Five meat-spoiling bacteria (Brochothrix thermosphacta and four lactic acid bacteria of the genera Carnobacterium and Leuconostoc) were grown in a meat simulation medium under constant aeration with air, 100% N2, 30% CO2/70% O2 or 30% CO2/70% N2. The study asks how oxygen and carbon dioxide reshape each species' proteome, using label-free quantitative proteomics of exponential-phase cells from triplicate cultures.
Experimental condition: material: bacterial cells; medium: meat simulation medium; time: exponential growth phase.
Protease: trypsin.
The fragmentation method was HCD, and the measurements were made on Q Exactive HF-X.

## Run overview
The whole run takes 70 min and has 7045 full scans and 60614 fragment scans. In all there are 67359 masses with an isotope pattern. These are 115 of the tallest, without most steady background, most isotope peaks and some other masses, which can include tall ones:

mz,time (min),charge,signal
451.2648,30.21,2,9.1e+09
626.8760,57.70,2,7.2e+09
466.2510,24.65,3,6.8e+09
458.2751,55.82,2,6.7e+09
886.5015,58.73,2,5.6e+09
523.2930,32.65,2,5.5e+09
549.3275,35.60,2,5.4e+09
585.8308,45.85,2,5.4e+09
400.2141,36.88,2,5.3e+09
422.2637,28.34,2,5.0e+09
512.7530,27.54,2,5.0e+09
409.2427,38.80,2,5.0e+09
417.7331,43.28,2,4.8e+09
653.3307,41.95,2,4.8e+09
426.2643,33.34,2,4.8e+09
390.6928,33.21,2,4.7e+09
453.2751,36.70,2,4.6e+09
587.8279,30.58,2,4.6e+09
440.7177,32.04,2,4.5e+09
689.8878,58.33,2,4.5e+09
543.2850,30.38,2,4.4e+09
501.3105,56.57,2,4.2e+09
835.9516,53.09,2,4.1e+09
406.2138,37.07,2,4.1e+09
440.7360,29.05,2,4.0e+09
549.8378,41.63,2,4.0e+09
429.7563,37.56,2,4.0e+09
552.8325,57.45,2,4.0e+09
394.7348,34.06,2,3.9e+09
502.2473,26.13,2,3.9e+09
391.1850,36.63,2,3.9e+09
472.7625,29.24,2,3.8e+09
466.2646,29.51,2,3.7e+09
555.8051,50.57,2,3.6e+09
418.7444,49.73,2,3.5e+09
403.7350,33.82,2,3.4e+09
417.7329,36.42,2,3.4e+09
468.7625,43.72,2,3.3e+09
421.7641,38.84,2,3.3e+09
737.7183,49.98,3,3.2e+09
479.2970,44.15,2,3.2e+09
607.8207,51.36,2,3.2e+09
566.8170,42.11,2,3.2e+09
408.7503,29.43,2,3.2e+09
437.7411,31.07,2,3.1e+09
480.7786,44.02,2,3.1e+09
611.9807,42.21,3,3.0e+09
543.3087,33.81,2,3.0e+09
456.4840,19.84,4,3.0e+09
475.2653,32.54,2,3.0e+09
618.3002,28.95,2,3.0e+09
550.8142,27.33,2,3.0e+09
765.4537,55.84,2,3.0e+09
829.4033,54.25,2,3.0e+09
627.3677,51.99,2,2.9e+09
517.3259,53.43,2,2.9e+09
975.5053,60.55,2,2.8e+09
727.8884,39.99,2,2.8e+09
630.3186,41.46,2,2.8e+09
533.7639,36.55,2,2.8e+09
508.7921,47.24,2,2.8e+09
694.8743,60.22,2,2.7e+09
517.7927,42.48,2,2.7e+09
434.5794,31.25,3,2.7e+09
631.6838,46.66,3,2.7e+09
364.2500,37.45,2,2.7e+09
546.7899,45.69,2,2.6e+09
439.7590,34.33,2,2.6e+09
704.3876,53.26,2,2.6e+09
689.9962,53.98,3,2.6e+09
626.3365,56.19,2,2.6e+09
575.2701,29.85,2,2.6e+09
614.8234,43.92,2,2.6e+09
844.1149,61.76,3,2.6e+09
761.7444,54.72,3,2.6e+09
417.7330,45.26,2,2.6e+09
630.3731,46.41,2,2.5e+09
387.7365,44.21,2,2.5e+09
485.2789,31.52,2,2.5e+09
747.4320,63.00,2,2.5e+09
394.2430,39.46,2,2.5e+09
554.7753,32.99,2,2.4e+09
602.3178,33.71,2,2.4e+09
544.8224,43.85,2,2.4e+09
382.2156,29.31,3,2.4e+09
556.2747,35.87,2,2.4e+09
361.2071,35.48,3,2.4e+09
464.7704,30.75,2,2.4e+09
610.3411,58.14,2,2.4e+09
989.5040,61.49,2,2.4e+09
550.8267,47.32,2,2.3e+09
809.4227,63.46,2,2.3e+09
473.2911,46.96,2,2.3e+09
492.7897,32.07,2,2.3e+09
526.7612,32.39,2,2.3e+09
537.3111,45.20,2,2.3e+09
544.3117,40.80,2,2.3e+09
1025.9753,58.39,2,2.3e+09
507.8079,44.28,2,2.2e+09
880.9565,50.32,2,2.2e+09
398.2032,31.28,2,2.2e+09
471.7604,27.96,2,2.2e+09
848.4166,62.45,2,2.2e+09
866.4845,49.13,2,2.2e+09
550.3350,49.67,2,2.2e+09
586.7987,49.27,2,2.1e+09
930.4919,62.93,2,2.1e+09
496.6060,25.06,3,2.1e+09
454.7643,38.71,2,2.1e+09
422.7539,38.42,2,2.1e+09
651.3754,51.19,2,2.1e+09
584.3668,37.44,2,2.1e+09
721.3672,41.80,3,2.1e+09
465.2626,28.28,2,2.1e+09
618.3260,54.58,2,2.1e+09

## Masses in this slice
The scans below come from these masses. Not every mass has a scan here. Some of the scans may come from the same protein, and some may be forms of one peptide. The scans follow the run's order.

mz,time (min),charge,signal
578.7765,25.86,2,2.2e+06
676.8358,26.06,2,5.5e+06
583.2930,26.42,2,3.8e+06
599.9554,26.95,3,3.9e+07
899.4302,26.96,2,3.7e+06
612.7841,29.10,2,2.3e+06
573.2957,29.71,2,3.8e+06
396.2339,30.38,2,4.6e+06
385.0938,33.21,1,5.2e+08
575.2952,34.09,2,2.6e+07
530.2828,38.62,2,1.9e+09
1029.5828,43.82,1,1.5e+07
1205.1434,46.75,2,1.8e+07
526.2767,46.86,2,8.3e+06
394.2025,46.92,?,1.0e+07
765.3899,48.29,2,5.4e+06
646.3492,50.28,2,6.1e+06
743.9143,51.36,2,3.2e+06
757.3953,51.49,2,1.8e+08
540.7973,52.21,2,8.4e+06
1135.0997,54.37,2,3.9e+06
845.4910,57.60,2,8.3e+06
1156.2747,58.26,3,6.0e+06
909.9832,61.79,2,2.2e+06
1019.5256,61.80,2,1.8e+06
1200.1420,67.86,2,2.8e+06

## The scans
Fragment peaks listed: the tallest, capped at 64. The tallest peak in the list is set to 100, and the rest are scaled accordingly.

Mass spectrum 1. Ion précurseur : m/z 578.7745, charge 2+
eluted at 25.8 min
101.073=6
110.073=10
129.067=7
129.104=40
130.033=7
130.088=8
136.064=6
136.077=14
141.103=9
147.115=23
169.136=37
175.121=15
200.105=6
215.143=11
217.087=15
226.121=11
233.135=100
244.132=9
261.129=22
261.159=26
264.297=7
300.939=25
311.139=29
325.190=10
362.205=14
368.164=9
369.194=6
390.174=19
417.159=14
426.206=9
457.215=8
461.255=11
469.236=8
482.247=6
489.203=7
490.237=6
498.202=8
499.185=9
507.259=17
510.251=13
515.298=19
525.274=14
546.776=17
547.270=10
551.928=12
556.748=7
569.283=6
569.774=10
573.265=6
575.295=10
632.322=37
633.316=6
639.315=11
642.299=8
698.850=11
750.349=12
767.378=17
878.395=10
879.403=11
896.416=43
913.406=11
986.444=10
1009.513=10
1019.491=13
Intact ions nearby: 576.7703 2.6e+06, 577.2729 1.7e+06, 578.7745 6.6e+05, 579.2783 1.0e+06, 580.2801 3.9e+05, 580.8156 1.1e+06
Annotated peaks: 147.115 (y1), 261.159 (y2), 362.205 (y3), 525.274 (y4), 639.315 (y5), 767.378 (y6), 896.416 (y7), 1009.513 (y8), 261.129 (b2), 390.174 (b3), 129.104 (y1-H2O), 130.088 (y1-NH3), 244.132 (y2-NH3), 507.259 (y4-H2O), 750.349 (y6-NH3), 878.395 (y7-H2O), 879.403 (y7-NH3), 233.135 (a2), 546.776 (precursor-CH4SO^2), 569.774 (precursor-H2O^2), 101.073 (imm Q), 136.077 (imm Y)
Hits: {"M(+15.99)IEQNYTNK": "confident, 99%"}

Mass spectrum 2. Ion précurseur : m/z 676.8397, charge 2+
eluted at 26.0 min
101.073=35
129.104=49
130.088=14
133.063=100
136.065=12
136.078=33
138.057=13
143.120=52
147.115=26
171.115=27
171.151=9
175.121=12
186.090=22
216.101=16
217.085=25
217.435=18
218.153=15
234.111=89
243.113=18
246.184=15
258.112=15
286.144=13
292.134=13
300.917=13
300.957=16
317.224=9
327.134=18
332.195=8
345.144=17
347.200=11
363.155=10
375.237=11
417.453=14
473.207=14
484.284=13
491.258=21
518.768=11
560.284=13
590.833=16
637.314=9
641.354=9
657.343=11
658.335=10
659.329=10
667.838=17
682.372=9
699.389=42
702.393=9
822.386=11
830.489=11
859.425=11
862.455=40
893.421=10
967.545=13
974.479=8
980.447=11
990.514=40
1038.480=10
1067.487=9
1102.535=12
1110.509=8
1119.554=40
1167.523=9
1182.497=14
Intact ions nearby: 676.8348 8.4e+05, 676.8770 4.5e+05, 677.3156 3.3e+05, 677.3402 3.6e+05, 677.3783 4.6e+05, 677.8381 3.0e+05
Annotated peaks: 133.063 (y1), 234.111 (y2), 363.155 (y3), 699.389 (b7), 862.455 (b8), 990.514 (b9), 1119.554 (b10), 560.284 (b10^2), 216.101 (y2-H2O), 217.085 (y2-NH3), 345.144 (y3-H2O), 473.207 (y4-H2O), 1102.535 (b10-NH3), 143.120 (internal-LG-CO), 171.115 (internal-LG), 186.090 (internal-AN), 243.113 (internal-GAN), 258.112 (internal-QE), 292.134 (internal-QY), 101.073 (imm Q), 136.078 (imm Y)
Hits: {"KLGANSQYQETN": "probable, 90%"}

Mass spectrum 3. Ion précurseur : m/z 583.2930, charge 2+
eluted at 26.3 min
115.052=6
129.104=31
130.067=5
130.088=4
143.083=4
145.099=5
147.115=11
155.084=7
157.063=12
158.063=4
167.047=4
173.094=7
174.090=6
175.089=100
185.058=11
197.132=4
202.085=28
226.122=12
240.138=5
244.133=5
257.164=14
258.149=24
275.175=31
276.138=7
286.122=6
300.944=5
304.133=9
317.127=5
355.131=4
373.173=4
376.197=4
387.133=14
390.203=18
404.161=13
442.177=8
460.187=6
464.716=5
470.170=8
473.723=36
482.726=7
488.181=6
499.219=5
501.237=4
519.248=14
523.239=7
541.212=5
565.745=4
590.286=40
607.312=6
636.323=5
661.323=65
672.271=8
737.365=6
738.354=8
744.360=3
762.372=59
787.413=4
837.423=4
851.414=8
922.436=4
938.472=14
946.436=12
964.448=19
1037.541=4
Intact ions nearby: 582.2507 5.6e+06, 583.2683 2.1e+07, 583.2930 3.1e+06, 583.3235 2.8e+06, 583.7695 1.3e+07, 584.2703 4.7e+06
Annotated peaks: 376.197 (y4), 523.239 (y5), 636.323 (y6), 737.365 (y7), 851.414 (y8), 922.436 (y9), 173.094 (b2), 244.133 (b3), 787.413 (y8-CH4SO), 155.084 (b2-H2O), 226.122 (b3-H2O), 145.099 (a2)
Hits: {"ATAANTLM(+15.99)GSGR": "probable, 90%"}

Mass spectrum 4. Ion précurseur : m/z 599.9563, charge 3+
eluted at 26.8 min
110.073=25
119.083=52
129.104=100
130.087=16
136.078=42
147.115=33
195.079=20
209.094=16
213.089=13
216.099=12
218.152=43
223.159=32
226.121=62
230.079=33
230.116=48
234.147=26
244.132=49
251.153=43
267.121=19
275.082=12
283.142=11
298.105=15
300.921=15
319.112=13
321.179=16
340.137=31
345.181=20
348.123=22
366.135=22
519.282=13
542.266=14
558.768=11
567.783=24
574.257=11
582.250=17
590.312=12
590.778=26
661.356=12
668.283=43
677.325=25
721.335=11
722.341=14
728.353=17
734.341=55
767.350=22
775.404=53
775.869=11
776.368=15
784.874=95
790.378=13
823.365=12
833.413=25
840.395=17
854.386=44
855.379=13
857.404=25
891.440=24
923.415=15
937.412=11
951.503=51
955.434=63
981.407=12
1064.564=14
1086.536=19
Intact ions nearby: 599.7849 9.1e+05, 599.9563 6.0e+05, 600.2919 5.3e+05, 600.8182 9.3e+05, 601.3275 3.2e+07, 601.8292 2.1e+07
Annotated peaks: 147.115 (y1), 234.147 (y2), 321.179 (y3), 923.415 (y8), 677.325 (y12^2), 784.874 (y14^2), 230.116 (b2), 129.104 (y1-H2O), 130.087 (y1-NH3), 776.368 (y7-H2O), 775.869 (y14-H2O^2), 840.395 (y15-NH3^2), 213.089 (b2-NH3)
Hits: {"TQSQTSNKEDNLMSSK": "probable, 90%"}
Probable second peptide in the scan: DKTSVGM(+15.99)MDAK, 2+, precursor 599.78. Ions: 218.152 (y2), 244.132 (b2), 345.181 (b3), 668.283 (y6), 767.350 (y7), 854.386 (y8), 955.434 (y9), 981.407 (b9)

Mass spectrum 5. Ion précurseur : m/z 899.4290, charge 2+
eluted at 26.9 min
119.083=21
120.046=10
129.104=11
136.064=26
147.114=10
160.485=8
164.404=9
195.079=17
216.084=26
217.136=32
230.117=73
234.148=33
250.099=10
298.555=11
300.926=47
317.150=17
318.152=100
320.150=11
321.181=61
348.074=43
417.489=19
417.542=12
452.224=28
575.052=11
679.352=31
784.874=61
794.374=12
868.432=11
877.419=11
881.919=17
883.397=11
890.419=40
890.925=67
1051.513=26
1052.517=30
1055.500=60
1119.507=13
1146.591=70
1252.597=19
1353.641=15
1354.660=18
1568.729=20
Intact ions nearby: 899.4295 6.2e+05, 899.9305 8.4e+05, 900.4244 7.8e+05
Same neutral mass as scan 4, at another charge and at about the same time. Recurring here: that scan's b2, y1, y2, y3 and y14^2.
Annotated peaks: 147.114 (y1), 234.148 (y2), 321.181 (y3), 452.224 (y4), 679.352 (y6), 794.374 (y7), 1051.513 (y9), 1252.597 (y11), 1353.641 (y12), 1568.729 (y14), 784.874 (y14^2), 230.117 (b2), 317.150 (b3), 1119.507 (b10), 129.104 (y1-H2O), 890.419 (precursor-H2O^2), 890.925 (precursor-NH3^2), 1052.517 (y9 iso1)
Hits: {"TQSQTSNKEDNLMSSK": "confident, 99%"}

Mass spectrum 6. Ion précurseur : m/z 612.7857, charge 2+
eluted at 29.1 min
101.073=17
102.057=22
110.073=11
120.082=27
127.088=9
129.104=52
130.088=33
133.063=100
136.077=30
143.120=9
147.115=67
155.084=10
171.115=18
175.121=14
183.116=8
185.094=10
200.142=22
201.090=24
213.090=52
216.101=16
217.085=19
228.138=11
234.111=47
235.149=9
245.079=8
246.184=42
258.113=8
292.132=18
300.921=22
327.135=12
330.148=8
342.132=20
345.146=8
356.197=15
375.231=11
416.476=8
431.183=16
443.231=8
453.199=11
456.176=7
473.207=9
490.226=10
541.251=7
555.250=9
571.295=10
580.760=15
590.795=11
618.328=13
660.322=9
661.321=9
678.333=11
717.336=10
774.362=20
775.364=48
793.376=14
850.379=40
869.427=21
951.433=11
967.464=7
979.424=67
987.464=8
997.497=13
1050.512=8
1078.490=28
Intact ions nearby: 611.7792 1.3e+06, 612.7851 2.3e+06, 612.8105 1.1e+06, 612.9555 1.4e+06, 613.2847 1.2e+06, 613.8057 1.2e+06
Relative to scan 2, the neutral mass is about 128.11 Da lighter. The peaks in common include that scan's y1 and y2. Shifted by that mass: scan 2's b7 to 571.295 (b6 here).
Annotated peaks: 133.063 (y1), 234.111 (y2), 171.115 (b2), 356.197 (b4), 443.231 (b5), 571.295 (b6), 216.101 (y2-H2O), 217.085 (y2-NH3), 345.146 (y3-H2O), 473.207 (y4-H2O), 717.336 (b7-NH3), 143.120 (a2), 101.073 (imm Q), 102.057 (imm E), 136.077 (imm Y)
Hits: {"LGANSQYQETN": "probable, 90%"}
Probable second peptide in the scan: TRSEGFGDEVK, 2+, precursor 612.81. Ions: 147.115 (y1), 246.184 (y2), 375.231 (y3), 678.333 (b6), 850.379 (b8), 979.424 (b9), 1078.490 (b10)

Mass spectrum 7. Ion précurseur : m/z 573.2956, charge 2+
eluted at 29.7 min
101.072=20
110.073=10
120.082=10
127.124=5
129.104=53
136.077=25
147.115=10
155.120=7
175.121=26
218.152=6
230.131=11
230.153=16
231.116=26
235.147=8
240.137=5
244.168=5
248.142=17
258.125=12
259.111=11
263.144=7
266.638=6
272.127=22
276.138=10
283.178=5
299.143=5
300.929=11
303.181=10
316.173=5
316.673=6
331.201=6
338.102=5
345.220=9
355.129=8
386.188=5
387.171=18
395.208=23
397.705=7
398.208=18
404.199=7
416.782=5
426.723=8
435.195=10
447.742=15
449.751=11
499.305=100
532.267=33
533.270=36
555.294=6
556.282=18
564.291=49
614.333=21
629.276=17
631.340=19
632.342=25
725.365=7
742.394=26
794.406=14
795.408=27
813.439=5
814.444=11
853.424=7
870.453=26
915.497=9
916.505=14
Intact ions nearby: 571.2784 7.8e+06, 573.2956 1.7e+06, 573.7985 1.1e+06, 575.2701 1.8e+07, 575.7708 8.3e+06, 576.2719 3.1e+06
Annotated peaks: 175.121 (y1), 303.181 (y2), 499.305 (y4), 614.333 (y5), 742.394 (y6), 870.453 (y7), 276.138 (b2), 404.199 (b3), 725.365 (y6-NH3), 853.424 (y7-NH3), 426.723 (y7-H2O^2), 258.125 (b2-H2O), 259.111 (b2-NH3), 386.188 (b3-H2O), 387.171 (b3-NH3), 629.276 (b5-H2O), 101.072 (a1), 248.142 (a2), 564.291 (precursor-H2O^2), 120.082 (imm F)
Hits: {"QFQQDPVQR": "confident, 99%"}

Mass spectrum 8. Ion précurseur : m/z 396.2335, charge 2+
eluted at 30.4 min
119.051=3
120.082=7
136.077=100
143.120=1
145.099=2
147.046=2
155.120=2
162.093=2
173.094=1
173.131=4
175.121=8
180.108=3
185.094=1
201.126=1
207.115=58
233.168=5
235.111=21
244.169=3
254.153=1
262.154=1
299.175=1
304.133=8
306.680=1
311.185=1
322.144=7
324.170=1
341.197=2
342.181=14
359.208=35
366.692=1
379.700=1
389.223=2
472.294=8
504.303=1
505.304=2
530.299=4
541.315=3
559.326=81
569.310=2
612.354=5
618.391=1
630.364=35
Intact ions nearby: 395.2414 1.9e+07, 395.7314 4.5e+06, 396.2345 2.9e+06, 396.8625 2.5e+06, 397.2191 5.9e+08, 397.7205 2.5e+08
Annotated peaks: -
Hits: no confident match

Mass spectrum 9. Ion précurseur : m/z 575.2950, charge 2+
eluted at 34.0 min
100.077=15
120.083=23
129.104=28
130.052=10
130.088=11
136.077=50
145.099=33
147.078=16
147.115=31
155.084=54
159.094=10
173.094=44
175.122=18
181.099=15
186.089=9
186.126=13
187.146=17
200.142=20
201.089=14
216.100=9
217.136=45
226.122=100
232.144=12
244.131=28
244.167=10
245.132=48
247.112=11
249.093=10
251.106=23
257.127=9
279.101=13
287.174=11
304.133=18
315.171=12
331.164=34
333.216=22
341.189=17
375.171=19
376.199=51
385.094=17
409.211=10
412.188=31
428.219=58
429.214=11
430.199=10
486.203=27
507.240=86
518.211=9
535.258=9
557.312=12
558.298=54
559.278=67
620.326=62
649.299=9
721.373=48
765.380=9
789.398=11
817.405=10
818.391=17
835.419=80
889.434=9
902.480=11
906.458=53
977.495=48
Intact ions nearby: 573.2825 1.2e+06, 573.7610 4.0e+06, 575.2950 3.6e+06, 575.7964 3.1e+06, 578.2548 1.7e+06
Compared with scan 3, the neutral mass is about 16.00 Da lighter. The peaks in common include scan 3's b2, b3 and y4. Moved by the same mass: scan 3's y5 to 507.240, y6 to 620.326, y7 to 721.373, y8 to 835.419, y9 to 906.458.
Annotated peaks: 175.122 (y1), 232.144 (y2), 376.199 (y4), 507.240 (y5), 620.326 (y6), 721.373 (y7), 835.419 (y8), 906.458 (y9), 977.495 (y10), 173.094 (b2), 244.131 (b3), 315.171 (b4), 429.214 (b5), 817.405 (y8-H2O), 818.391 (y8-NH3), 409.211 (y8-H2O^2), 889.434 (y9-NH3), 155.084 (b2-H2O), 226.122 (b3-H2O), 412.188 (b5-NH3), 145.099 (a2), 287.174 (a4), 186.089 (internal-AN), 216.100 (internal-NT), 257.127 (internal-AAN)
Hits: {"ATAANTLMGSGR": "confident, 99%"}

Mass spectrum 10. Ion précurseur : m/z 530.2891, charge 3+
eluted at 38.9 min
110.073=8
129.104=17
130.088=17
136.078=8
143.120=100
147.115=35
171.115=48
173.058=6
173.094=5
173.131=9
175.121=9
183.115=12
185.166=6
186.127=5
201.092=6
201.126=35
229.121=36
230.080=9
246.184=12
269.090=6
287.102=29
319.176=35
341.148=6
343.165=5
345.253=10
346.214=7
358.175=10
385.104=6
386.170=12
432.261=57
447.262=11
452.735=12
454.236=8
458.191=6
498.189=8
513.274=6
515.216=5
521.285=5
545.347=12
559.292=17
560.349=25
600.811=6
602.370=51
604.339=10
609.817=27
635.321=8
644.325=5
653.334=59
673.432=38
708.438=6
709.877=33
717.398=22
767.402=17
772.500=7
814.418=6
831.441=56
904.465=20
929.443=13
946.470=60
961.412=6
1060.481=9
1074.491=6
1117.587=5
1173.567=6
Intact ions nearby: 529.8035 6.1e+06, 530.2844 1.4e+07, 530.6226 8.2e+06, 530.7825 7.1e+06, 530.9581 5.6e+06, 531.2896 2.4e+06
Annotated peaks: 147.115 (y1), 246.184 (y2), 345.253 (y3), 173.131 (y3^2), 604.339 (y6), 767.402 (y7), 904.465 (y8), 452.735 (y8^2), 1117.587 (y11), 559.292 (y11^2), 609.817 (y12^2), 653.334 (y13^2), 709.877 (y14^2), 171.115 (b2), 129.104 (y1-H2O), 130.088 (y1-NH3), 600.811 (y12-H2O^2), 644.325 (y13-H2O^2), 143.120 (a2), 110.073 (imm H), 136.078 (imm Y)
Hits: {"AVISTGGVHYSGDVVK": "confident, 99%"}
Probable second peptide in the scan: IDNDGILGSR, 2+, precursor 530.28. Ions: 175.121 (y1), 229.121 (b2), 319.176 (y3), 343.165 (b3), 432.261 (y4), 458.191 (b4), 515.216 (b5), 545.347 (y5), 602.370 (y6), 717.398 (y7), 831.441 (y8), 946.470 (y9)

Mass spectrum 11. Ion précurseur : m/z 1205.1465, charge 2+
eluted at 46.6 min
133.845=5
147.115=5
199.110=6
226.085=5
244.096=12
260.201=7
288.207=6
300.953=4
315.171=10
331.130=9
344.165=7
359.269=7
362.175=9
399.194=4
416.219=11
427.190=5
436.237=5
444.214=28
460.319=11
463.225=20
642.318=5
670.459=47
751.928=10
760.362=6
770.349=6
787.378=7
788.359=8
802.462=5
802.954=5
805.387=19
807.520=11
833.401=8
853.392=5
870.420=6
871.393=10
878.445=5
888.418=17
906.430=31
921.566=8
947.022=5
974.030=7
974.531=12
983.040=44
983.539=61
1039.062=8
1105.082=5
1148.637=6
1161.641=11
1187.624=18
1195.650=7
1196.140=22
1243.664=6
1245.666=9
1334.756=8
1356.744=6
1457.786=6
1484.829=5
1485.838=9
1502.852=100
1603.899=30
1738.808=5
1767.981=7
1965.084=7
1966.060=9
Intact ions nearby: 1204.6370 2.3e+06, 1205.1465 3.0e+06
Annotated peaks: -
Hits: no confident match

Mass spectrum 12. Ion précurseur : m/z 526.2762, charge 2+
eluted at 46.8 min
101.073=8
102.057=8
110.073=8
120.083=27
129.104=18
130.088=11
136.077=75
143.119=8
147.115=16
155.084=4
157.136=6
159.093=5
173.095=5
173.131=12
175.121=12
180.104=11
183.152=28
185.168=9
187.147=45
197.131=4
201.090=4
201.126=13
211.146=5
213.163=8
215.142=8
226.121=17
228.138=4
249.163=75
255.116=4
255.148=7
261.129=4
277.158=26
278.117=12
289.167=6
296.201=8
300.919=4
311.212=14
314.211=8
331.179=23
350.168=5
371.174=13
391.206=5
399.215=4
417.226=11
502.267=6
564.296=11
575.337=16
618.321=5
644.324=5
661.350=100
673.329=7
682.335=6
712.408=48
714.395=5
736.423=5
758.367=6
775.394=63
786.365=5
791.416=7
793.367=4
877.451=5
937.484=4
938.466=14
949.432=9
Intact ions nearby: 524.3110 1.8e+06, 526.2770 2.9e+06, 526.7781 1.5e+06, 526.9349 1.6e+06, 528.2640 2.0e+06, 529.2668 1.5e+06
Annotated peaks: 175.121 (y1), 289.167 (y2), 417.226 (y3), 564.296 (y4), 661.350 (y5), 331.179 (y5^2), 775.394 (y6), 938.466 (y7), 277.158 (b2), 391.206 (b3), 399.215 (y3-H2O), 644.324 (y5-NH3), 758.367 (y6-NH3), 249.163 (a2), 278.117 (internal-YN), 101.073 (imm Q), 120.083 (imm F), 136.077 (imm Y)
Hits: {"LYNPFQNR": "confident, 99%"}

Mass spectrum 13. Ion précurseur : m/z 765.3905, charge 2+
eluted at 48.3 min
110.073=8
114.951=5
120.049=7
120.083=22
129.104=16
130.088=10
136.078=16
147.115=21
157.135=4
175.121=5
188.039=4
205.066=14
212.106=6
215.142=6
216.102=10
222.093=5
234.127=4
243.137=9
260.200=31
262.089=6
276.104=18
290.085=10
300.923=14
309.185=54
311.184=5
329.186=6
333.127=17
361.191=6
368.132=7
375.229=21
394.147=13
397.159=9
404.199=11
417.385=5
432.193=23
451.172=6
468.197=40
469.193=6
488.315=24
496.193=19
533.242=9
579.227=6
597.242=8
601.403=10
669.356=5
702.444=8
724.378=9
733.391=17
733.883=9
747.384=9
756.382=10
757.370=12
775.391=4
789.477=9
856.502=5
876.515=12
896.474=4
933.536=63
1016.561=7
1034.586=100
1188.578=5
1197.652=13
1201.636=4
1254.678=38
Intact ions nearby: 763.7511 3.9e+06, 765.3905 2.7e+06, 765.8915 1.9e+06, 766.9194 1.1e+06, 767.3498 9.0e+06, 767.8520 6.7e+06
Annotated peaks: 147.115 (y1), 260.200 (y2), 375.229 (y3), 488.315 (y4), 601.403 (y5), 702.444 (y6), 789.477 (y7), 876.515 (y8), 933.536 (y9), 1034.586 (y10), 1197.652 (y11), 1254.678 (y12), 276.104 (b3), 333.127 (b4), 496.193 (b5), 597.242 (b6), 129.104 (y1-H2O), 130.088 (y1-NH3), 212.106 (b3-CH4SO), 432.193 (b5-CH4SO), 533.242 (b6-CH4SO), 579.227 (b6-H2O), 468.197 (a5), 733.391 (precursor-CH4SO^2), 756.382 (precursor-H2O^2), 205.066 (internal-GM(+15.99)), 215.142 (internal-TI), 262.089 (internal-GM(+15.99)G), 368.132 (internal-M(+15.99)GY), 136.078 (imm Y)
Hits: {"AGM(+15.99)GYTGSSTILDLK": "confident, 99%"}

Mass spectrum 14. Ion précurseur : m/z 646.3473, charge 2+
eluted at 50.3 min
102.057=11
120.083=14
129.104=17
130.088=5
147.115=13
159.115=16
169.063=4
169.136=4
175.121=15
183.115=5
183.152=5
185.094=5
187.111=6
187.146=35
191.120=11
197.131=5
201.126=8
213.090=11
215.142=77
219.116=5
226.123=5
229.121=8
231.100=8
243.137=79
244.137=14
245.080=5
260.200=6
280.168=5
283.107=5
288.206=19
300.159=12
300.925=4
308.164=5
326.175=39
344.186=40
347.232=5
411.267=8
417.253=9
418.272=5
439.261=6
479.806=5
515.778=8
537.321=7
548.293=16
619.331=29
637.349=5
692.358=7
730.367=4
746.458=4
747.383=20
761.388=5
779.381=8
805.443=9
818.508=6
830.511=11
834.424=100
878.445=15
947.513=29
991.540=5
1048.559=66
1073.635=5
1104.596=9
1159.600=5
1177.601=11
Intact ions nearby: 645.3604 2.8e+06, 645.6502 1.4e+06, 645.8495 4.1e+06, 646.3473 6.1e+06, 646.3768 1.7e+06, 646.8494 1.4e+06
Annotated peaks: 175.121 (y1), 288.206 (y2), 417.253 (y3), 548.293 (y4), 619.331 (y5), 834.424 (y7), 947.513 (y8), 1048.559 (y9), 1177.601 (y10), 243.137 (b2), 344.186 (b3), 730.367 (y6-NH3), 515.778 (y9-H2O^2), 1159.600 (y10-H2O), 326.175 (b3-H2O), 439.261 (b4-H2O), 215.142 (a2), 183.115 (internal-IS-H2O), 201.126 (internal-IS), 213.090 (internal-ET-H2O), 231.100 (internal-ET), 102.057 (imm E)
Hits: {"IETISQAMELR at M+1": "confident, 99%"}

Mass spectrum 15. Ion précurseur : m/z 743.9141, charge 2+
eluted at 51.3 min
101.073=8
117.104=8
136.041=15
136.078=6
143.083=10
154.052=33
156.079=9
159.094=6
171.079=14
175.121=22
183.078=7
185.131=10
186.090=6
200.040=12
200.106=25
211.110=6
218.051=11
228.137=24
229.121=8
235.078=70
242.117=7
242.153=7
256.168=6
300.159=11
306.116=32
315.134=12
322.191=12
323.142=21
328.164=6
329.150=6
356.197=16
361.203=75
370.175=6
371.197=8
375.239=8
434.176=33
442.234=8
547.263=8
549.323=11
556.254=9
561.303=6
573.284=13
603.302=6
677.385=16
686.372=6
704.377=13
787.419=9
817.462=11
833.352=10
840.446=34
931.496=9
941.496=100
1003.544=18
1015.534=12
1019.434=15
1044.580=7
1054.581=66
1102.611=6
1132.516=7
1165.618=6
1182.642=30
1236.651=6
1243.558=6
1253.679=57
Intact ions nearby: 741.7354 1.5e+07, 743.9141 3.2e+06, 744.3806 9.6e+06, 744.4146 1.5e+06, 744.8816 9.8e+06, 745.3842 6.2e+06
Annotated peaks: 175.121 (y1), 704.377 (y7), 817.462 (y8), 1003.544 (y9), 1102.611 (y10), 185.131 (b2), 256.168 (b3), 686.372 (y7-H2O), 101.073 (imm Q), 159.094 (imm W)
Hits: {"IAAEVWLTTGAQAR": "probable, 90%"}

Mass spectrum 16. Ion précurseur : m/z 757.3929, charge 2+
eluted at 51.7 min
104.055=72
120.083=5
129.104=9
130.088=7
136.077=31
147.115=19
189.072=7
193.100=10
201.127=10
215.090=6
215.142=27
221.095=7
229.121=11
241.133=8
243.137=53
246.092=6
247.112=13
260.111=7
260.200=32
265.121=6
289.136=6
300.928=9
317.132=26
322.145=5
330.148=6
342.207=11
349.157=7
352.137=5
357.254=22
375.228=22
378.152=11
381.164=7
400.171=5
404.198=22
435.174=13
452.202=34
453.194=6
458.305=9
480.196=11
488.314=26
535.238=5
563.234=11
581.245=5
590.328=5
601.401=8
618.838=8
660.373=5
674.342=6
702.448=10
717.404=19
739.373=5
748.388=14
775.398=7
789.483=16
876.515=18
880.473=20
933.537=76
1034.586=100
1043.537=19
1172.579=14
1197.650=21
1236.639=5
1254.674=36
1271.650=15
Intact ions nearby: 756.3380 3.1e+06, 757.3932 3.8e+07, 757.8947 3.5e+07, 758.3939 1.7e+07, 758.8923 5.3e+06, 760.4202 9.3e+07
Against scan 13, the neutral mass is about 16.00 Da lighter. Shared peaks include that scan's y5, y6, y7, y8, y9, y10, y11 and y12. Moved by the same mass: that scan's b3 to 260.111, b4 to 317.132, b5 to 480.196, b6 to 581.245.
Annotated peaks: 147.115 (y1), 260.200 (y2), 375.228 (y3), 488.314 (y4), 601.401 (y5), 702.448 (y6), 789.483 (y7), 876.515 (y8), 933.537 (y9), 1034.586 (y10), 1197.650 (y11), 1254.674 (y12), 260.111 (b3), 317.132 (b4), 480.196 (b5), 581.245 (b6), 129.104 (y1-H2O), 130.088 (y1-NH3), 590.328 (y11-H2O^2), 618.838 (y12-H2O^2), 563.234 (b6-H2O), 289.136 (a4), 452.202 (a5), 748.388 (precursor-H2O^2), 189.072 (internal-GM), 193.100 (internal-GY-CO), 201.127 (internal-LD-CO), 215.142 (internal-TI), 221.095 (internal-GY), 229.121 (internal-LD), 246.092 (internal-GMG), 247.112 (internal-YT-H2O), 265.121 (internal-YT), 322.145 (internal-GYT), 352.137 (internal-MGY), 104.055 (imm M), 136.077 (imm Y)
Hits: {"AGMGYTGSSTILDLK": "confident, 99%"}
Probable second peptide in the scan: IEVEYYGAMTPLK, 2+, precursor 757.39. Ions: 243.137 (b2), 342.207 (b3), 357.254 (y3), 458.305 (y4), 717.404 (y7), 880.473 (y8), 1043.537 (y9), 1172.579 (y10), 1271.650 (y11)

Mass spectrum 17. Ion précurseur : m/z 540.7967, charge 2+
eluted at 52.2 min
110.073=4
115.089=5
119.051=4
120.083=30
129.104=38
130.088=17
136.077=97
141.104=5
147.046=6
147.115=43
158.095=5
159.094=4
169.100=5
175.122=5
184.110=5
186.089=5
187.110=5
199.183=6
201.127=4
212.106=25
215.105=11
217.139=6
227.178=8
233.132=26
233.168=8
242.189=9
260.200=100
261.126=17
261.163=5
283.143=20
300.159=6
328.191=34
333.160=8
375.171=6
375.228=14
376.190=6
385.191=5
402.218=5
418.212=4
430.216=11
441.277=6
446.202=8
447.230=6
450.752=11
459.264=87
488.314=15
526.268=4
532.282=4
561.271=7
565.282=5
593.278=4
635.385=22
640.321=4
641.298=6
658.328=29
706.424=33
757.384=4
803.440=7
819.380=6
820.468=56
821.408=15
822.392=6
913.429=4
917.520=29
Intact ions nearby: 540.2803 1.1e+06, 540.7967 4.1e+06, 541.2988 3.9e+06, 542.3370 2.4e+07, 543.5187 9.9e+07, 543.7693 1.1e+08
Annotated peaks: 147.115 (y1), 260.200 (y2), 375.228 (y3), 488.314 (y4), 635.385 (y5), 706.424 (y6), 820.468 (y7), 917.520 (y8), 459.264 (y8^2), 261.126 (b2), 375.171 (b3), 593.278 (b5), 129.104 (y1-H2O), 130.088 (y1-NH3), 242.189 (y2-H2O), 803.440 (y7-NH3), 450.752 (y8-NH3^2), 233.132 (a2), 565.282 (a5), 532.282 (precursor-NH3^2), 158.095 (internal-NA-CO), 184.110 (internal-PN-CO), 186.089 (internal-NA), 212.106 (internal-PN), 233.168 (internal-FL-CO), 261.163 (internal-FL), 283.143 (internal-PNA), 333.160 (internal-NAF), 376.190 (internal-FLD), 430.216 (internal-PNAF), 447.230 (internal-AFLD), 658.328 (internal-PNAFLD), 120.083 (imm F), 136.077 (imm Y)
Hits: {"YPNAFLDLK": "confident, 99%"}

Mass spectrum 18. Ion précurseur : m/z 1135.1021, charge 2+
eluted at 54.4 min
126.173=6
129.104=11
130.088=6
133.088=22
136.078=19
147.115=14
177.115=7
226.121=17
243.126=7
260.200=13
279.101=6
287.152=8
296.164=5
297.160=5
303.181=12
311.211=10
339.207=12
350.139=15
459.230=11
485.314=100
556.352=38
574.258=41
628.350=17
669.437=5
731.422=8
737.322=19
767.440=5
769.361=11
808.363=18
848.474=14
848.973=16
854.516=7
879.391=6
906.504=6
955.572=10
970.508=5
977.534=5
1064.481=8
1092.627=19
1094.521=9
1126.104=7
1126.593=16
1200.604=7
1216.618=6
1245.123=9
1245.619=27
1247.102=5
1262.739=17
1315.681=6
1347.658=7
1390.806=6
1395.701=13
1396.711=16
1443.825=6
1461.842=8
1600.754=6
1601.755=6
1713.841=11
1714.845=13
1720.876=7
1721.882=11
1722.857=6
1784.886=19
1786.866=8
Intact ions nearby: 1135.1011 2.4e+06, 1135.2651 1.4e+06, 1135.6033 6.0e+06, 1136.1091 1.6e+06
Annotated peaks: 147.115 (y1), 260.200 (y2), 485.314 (y5), 556.352 (y6), 669.437 (y7), 854.516 (y9), 955.572 (y10), 1092.627 (y11), 1262.739 (y13), 1390.806 (y14), 1461.842 (y15), 731.422 (y15^2), 848.474 (y17^2), 296.164 (b3), 459.230 (b4), 574.258 (b5), 737.322 (b6), 808.363 (b7), 879.391 (b8), 1064.481 (b10), 1600.754 (b15), 1713.841 (b16), 1784.886 (b17), 129.104 (y1-H2O), 130.088 (y1-NH3), 1443.825 (y15-H2O), 1126.104 (precursor-H2O^2), 1126.593 (precursor-NH3^2), 226.121 (internal-APG), 279.101 (internal-YD), 297.160 (internal-APGA), 339.207 (internal-IAPG), 350.139 (internal-AYD), 136.078 (imm Y), 848.973 (y17^2 iso1), 1601.755 (b15 iso1), 1714.845 (b16 iso1)
Hits: {"(-17.03)-QLAYDYAAQGLHTNAIAPGAIK": "confident, 99%"}

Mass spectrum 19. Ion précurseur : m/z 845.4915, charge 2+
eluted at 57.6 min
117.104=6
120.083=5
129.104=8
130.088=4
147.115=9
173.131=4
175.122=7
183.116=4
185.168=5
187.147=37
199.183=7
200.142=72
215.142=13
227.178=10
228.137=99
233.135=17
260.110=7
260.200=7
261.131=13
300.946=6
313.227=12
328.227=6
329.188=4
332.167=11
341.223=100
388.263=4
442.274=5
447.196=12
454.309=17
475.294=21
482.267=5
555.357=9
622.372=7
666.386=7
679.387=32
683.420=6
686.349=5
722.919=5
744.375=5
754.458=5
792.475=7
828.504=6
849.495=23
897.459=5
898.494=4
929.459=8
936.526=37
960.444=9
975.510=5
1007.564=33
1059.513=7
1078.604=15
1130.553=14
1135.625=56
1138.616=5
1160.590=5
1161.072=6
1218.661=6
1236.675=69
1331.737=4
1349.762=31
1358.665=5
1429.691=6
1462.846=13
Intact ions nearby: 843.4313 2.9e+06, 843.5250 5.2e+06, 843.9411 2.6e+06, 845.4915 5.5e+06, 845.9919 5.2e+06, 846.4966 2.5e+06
Annotated peaks: 147.115 (y1), 260.200 (y2), 388.263 (y3), 475.294 (y4), 679.387 (y6), 792.475 (y7), 849.495 (y8), 936.526 (y9), 1007.564 (y10), 1078.604 (y11), 1135.625 (y12), 1236.675 (y13), 1349.762 (y14), 1462.846 (y15), 228.137 (b2), 341.223 (b3), 454.309 (b4), 555.357 (b5), 683.420 (b7), 754.458 (b8), 129.104 (y1-H2O), 130.088 (y1-NH3), 1218.661 (y13-H2O), 722.919 (y15-H2O^2), 666.386 (b7-NH3), 200.142 (a2), 313.227 (a3), 187.147 (internal-LT-CO), 199.183 (internal-IL-CO), 215.142 (internal-LT), 227.178 (internal-IL), 328.227 (internal-LLT), 329.188 (internal-SQL), 120.083 (imm F)
Hits: {"NILLTGAASGIGFSQLK": "confident, 99%"}
Probable second peptide in the scan: M(+15.99)LADIAVTDFDTFSK, 2+, precursor 845.42. Ions: 261.131 (b2), 332.167 (b3), 447.196 (b4), 482.267 (y4), 960.444 (y8), 1059.513 (y9), 1130.553 (y10), 1358.665 (y12)

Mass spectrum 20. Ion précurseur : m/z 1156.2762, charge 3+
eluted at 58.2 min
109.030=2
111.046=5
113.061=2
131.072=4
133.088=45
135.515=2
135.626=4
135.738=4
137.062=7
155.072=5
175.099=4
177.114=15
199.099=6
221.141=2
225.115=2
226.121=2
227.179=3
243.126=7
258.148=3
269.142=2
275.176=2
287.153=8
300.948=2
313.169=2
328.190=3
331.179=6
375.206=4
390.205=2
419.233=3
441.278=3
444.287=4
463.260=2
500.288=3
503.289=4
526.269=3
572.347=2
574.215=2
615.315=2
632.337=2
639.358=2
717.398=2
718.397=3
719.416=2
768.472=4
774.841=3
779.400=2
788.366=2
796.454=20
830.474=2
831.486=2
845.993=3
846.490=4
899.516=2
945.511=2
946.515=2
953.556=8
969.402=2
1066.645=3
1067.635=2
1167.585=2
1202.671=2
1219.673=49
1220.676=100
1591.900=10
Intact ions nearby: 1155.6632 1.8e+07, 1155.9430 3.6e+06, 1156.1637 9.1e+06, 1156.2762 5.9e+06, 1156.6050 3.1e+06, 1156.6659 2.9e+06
Annotated peaks: 719.416 (y7), 953.556 (y9), 1066.645 (y10), 1591.900 (y16), 796.454 (y16^2), 845.993 (y17^2), 574.215 (b5), 1202.671 (y23-H2O^2), 969.402 (b9-NH3), 846.490 (y17^2 iso1)
Hits: {"SENNENQGLGYDQVLLVPGASNVLPHTVSLATK at M+2": "possible, 55%"}

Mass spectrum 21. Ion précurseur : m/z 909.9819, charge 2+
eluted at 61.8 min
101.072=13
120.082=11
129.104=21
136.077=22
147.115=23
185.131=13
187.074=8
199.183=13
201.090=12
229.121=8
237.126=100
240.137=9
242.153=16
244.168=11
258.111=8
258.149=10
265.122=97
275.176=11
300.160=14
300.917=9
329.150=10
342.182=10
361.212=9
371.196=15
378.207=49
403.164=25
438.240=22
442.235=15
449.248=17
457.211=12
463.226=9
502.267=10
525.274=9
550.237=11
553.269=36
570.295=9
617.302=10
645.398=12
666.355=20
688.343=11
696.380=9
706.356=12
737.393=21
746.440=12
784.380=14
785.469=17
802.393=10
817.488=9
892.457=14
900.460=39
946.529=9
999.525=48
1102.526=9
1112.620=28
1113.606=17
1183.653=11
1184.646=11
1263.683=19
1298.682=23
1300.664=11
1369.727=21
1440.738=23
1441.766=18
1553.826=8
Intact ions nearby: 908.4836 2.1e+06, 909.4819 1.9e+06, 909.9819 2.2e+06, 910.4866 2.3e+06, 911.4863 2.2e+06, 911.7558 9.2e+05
Annotated peaks: 147.115 (y1), 275.176 (y2), 438.240 (y3), 553.269 (y4), 666.355 (y5), 737.393 (y6), 900.460 (y7), 999.525 (y8), 1112.620 (y9), 1183.653 (y10), 1298.682 (y11), 1369.727 (y12), 265.122 (b2), 378.207 (b3), 449.248 (b4), 706.356 (b7), 129.104 (y1-H2O), 258.149 (y2-NH3), 617.302 (b6-H2O), 688.343 (b7-H2O), 237.126 (a2), 185.131 (internal-LA), 187.074 (internal-AD), 229.121 (internal-LD), 258.111 (internal-AAD), 300.160 (internal-DAI), 329.150 (internal-AADA), 371.196 (internal-LAAD), 463.226 (internal-YALD), 101.072 (imm Q), 136.077 (imm Y), 1184.646 (y10 iso1)
Hits: {"TYLAADAIVYALDYQK at M+1": "confident, 99%"}

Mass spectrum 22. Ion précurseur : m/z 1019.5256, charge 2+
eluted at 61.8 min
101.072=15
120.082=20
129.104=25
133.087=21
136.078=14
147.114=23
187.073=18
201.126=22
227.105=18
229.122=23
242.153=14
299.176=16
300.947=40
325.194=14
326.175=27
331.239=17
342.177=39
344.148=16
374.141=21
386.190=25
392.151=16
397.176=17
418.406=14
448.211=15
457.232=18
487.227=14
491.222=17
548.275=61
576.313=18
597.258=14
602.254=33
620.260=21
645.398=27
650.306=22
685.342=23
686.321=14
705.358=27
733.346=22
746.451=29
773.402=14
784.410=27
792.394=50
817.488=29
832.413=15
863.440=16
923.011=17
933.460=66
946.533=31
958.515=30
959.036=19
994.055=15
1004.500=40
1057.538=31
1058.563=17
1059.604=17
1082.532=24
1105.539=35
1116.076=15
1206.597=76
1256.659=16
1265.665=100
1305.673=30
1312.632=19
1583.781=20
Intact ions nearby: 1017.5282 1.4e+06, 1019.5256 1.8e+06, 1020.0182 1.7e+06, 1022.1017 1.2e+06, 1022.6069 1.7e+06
Annotated peaks: 147.114 (y1), 1082.532 (y9), 1312.632 (y11), 1583.781 (y14), 792.394 (y14^2), 342.177 (b3), 129.104 (y1-H2O), 201.126 (y2-NH3), 101.072 (imm Q), 120.082 (imm F)
Hits: {"VNQIGTLTETFDAIEM(+57.02)AK": "unlikely, 20%", "VNQIGTLTETFD(+57.02)AIEMAK": "unlikely, 10%", "VNQIGTLTETFDAIE(+57.02)MAK": "unlikely, 10%"}

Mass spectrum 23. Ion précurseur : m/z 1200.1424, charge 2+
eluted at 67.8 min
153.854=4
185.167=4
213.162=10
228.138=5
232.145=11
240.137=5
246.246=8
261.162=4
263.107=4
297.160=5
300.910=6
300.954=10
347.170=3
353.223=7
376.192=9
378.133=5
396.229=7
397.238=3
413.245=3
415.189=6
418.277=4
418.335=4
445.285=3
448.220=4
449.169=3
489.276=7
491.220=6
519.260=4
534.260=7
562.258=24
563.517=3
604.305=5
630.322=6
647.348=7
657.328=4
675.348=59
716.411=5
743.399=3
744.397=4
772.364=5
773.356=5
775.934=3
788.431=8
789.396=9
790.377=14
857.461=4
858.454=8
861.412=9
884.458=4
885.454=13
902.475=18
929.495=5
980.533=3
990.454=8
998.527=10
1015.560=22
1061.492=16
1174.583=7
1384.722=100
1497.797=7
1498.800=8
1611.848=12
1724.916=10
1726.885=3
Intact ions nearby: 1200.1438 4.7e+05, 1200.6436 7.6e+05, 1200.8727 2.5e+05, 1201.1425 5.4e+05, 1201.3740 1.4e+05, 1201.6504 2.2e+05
Annotated peaks: 232.145 (y2), 347.170 (y3), 448.220 (y4), 519.260 (y5), 790.377 (y8), 861.412 (y9), 990.454 (y10), 1061.492 (y11), 1174.583 (y12), 1384.722 (y14), 1497.797 (y15), 1611.848 (y16), 415.189 (b4), 562.258 (b5), 675.348 (b6), 788.431 (b7), 902.475 (b8), 1015.560 (b9), 1724.916 (b16), 772.364 (y8-H2O), 773.356 (y8-NH3), 657.328 (b6-H2O), 884.458 (b8-H2O), 885.454 (b8-NH3), 998.527 (b9-NH3), 534.260 (a5), 647.348 (a6), 228.138 (internal-LN), 261.162 (internal-FI), 263.107 (internal-DF), 376.192 (internal-DFI), 378.133 (internal-DDF), 449.169 (internal-ADDF), 489.276 (internal-DFIL), 491.220 (internal-DDFI), 1498.800 (y15 iso1)
Hits: {"LADDFILNIPIIAEAN(+0.98)GVATDGR": "probable, 95%"}

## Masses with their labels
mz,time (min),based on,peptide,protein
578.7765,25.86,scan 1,M(+15.99)IEQNYTNK,3-oxoacyl-[acyl-carrier protein] reductase (A0ABM9V9X5)
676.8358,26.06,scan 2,KLGANSQYQETN,MFS transporter (A0A9Q3SWP1)
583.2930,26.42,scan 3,ATAANTLM(+15.99)GSGR,MFS transporter (A0A9Q3SWP1)
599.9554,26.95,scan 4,TQSQTSNKEDNLMSSK,MFS transporter (A0A9Q3SWP1)
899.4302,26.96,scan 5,TQSQTSNKEDNLMSSK,MFS transporter (A0A9Q3SWP1)
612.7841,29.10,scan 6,LGANSQYQETN,MFS transporter (A0A9Q3SWP1)
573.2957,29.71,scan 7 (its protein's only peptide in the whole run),QFQQDPVQR,Accessory secretory protein Asp4 (A0ABM9V613) (rests on one peptide)
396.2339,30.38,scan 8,unassigned,-
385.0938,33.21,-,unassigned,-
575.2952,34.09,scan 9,ATAANTLMGSGR,MFS transporter (A0A9Q3SWP1)
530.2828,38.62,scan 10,AVISTGGVHYSGDVVK,IMP dehydrogenase (A0A9Q3XTW9)
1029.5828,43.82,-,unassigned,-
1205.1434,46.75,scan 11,unassigned,-
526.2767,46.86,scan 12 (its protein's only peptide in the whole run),LYNPFQNR,Transmembrane component MtsC of energizing module of methionine-regulated ECF transporter (A0ABP2BBU3) (rests on one peptide)
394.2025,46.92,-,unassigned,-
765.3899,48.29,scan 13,AGM(+15.99)GYTGSSTILDLK,IMP dehydrogenase (A0A9Q3XTW9)
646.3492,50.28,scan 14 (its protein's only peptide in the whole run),IETISQAMELR at M+1,Transmembrane component MtsC of energizing module of methionine-regulated ECF transporter (A0ABP2BBU3) (rests on one peptide)
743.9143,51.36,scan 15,IAAEVWLTTGAQAR,IMP dehydrogenase (A0A9Q3XTW9)
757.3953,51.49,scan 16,AGMGYTGSSTILDLK,IMP dehydrogenase (A0A9Q3XTW9)
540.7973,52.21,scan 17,YPNAFLDLK,IMP dehydrogenase (A0A9Q3XTW9)
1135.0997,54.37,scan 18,(-17.03)-QLAYDYAAQGLHTNAIAPGAIK,3-oxoacyl-[acyl-carrier protein] reductase (A0ABM9V9X5)
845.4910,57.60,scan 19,NILLTGAASGIGFSQLK,3-oxoacyl-[acyl-carrier protein] reductase (A0ABM9V9X5)
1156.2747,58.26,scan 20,SENNENQGLGYDQVLLVPGASNVLPHTVSLATK at M+2 (uncertain),"IMP dehydrogenase (A0A9Q3XTW9), if the peptide is right"
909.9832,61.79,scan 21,TYLAADAIVYALDYQK at M+1,3-oxoacyl-[acyl-carrier protein] reductase (A0ABM9V9X5)
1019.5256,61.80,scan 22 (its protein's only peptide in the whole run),VNQIGTLTETFDAIEM(+57.02)AK (only a guess),"eno, if the peptide is right (rests on one peptide)"
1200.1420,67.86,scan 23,LADDFILNIPIIAEAN(+0.98)GVATDGR,IMP dehydrogenase (A0A9Q3XTW9)

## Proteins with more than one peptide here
- Scans 1, 18, 19 and 21: 4 peptides of 3-oxoacyl-[acyl-carrier protein] reductase (C122C_1778, A0ABM9V9X5). These scans cover residues 1-42 and 161-182 of its 245 residues.
- Scans 2, 3, 4, 5, 6 and 9: 4 peptides of MFS transporter (C122C_1983, A0A9Q3SWP1). These scans cover residues 2-17, 359-370 and 415-426 of its 426 residues.
- Scans 10, 13, 15, 16, 17 and 23: 5 peptides of IMP dehydrogenase (KIJ12_08280, A0A9Q3XTW9). These scans cover residues 35-57, 96-104, 109-122, 219-234 and 280-294 of its 326 residues. Scan 20 may belong here too.
- Scans 12 and 14: 2 peptides of Transmembrane component MtsC of energizing module of methionine-regulated ECF transporter (C122C_1588, A0ABP2BBU3). These scans cover residues 216-226 and 271-278 of its 278 residues.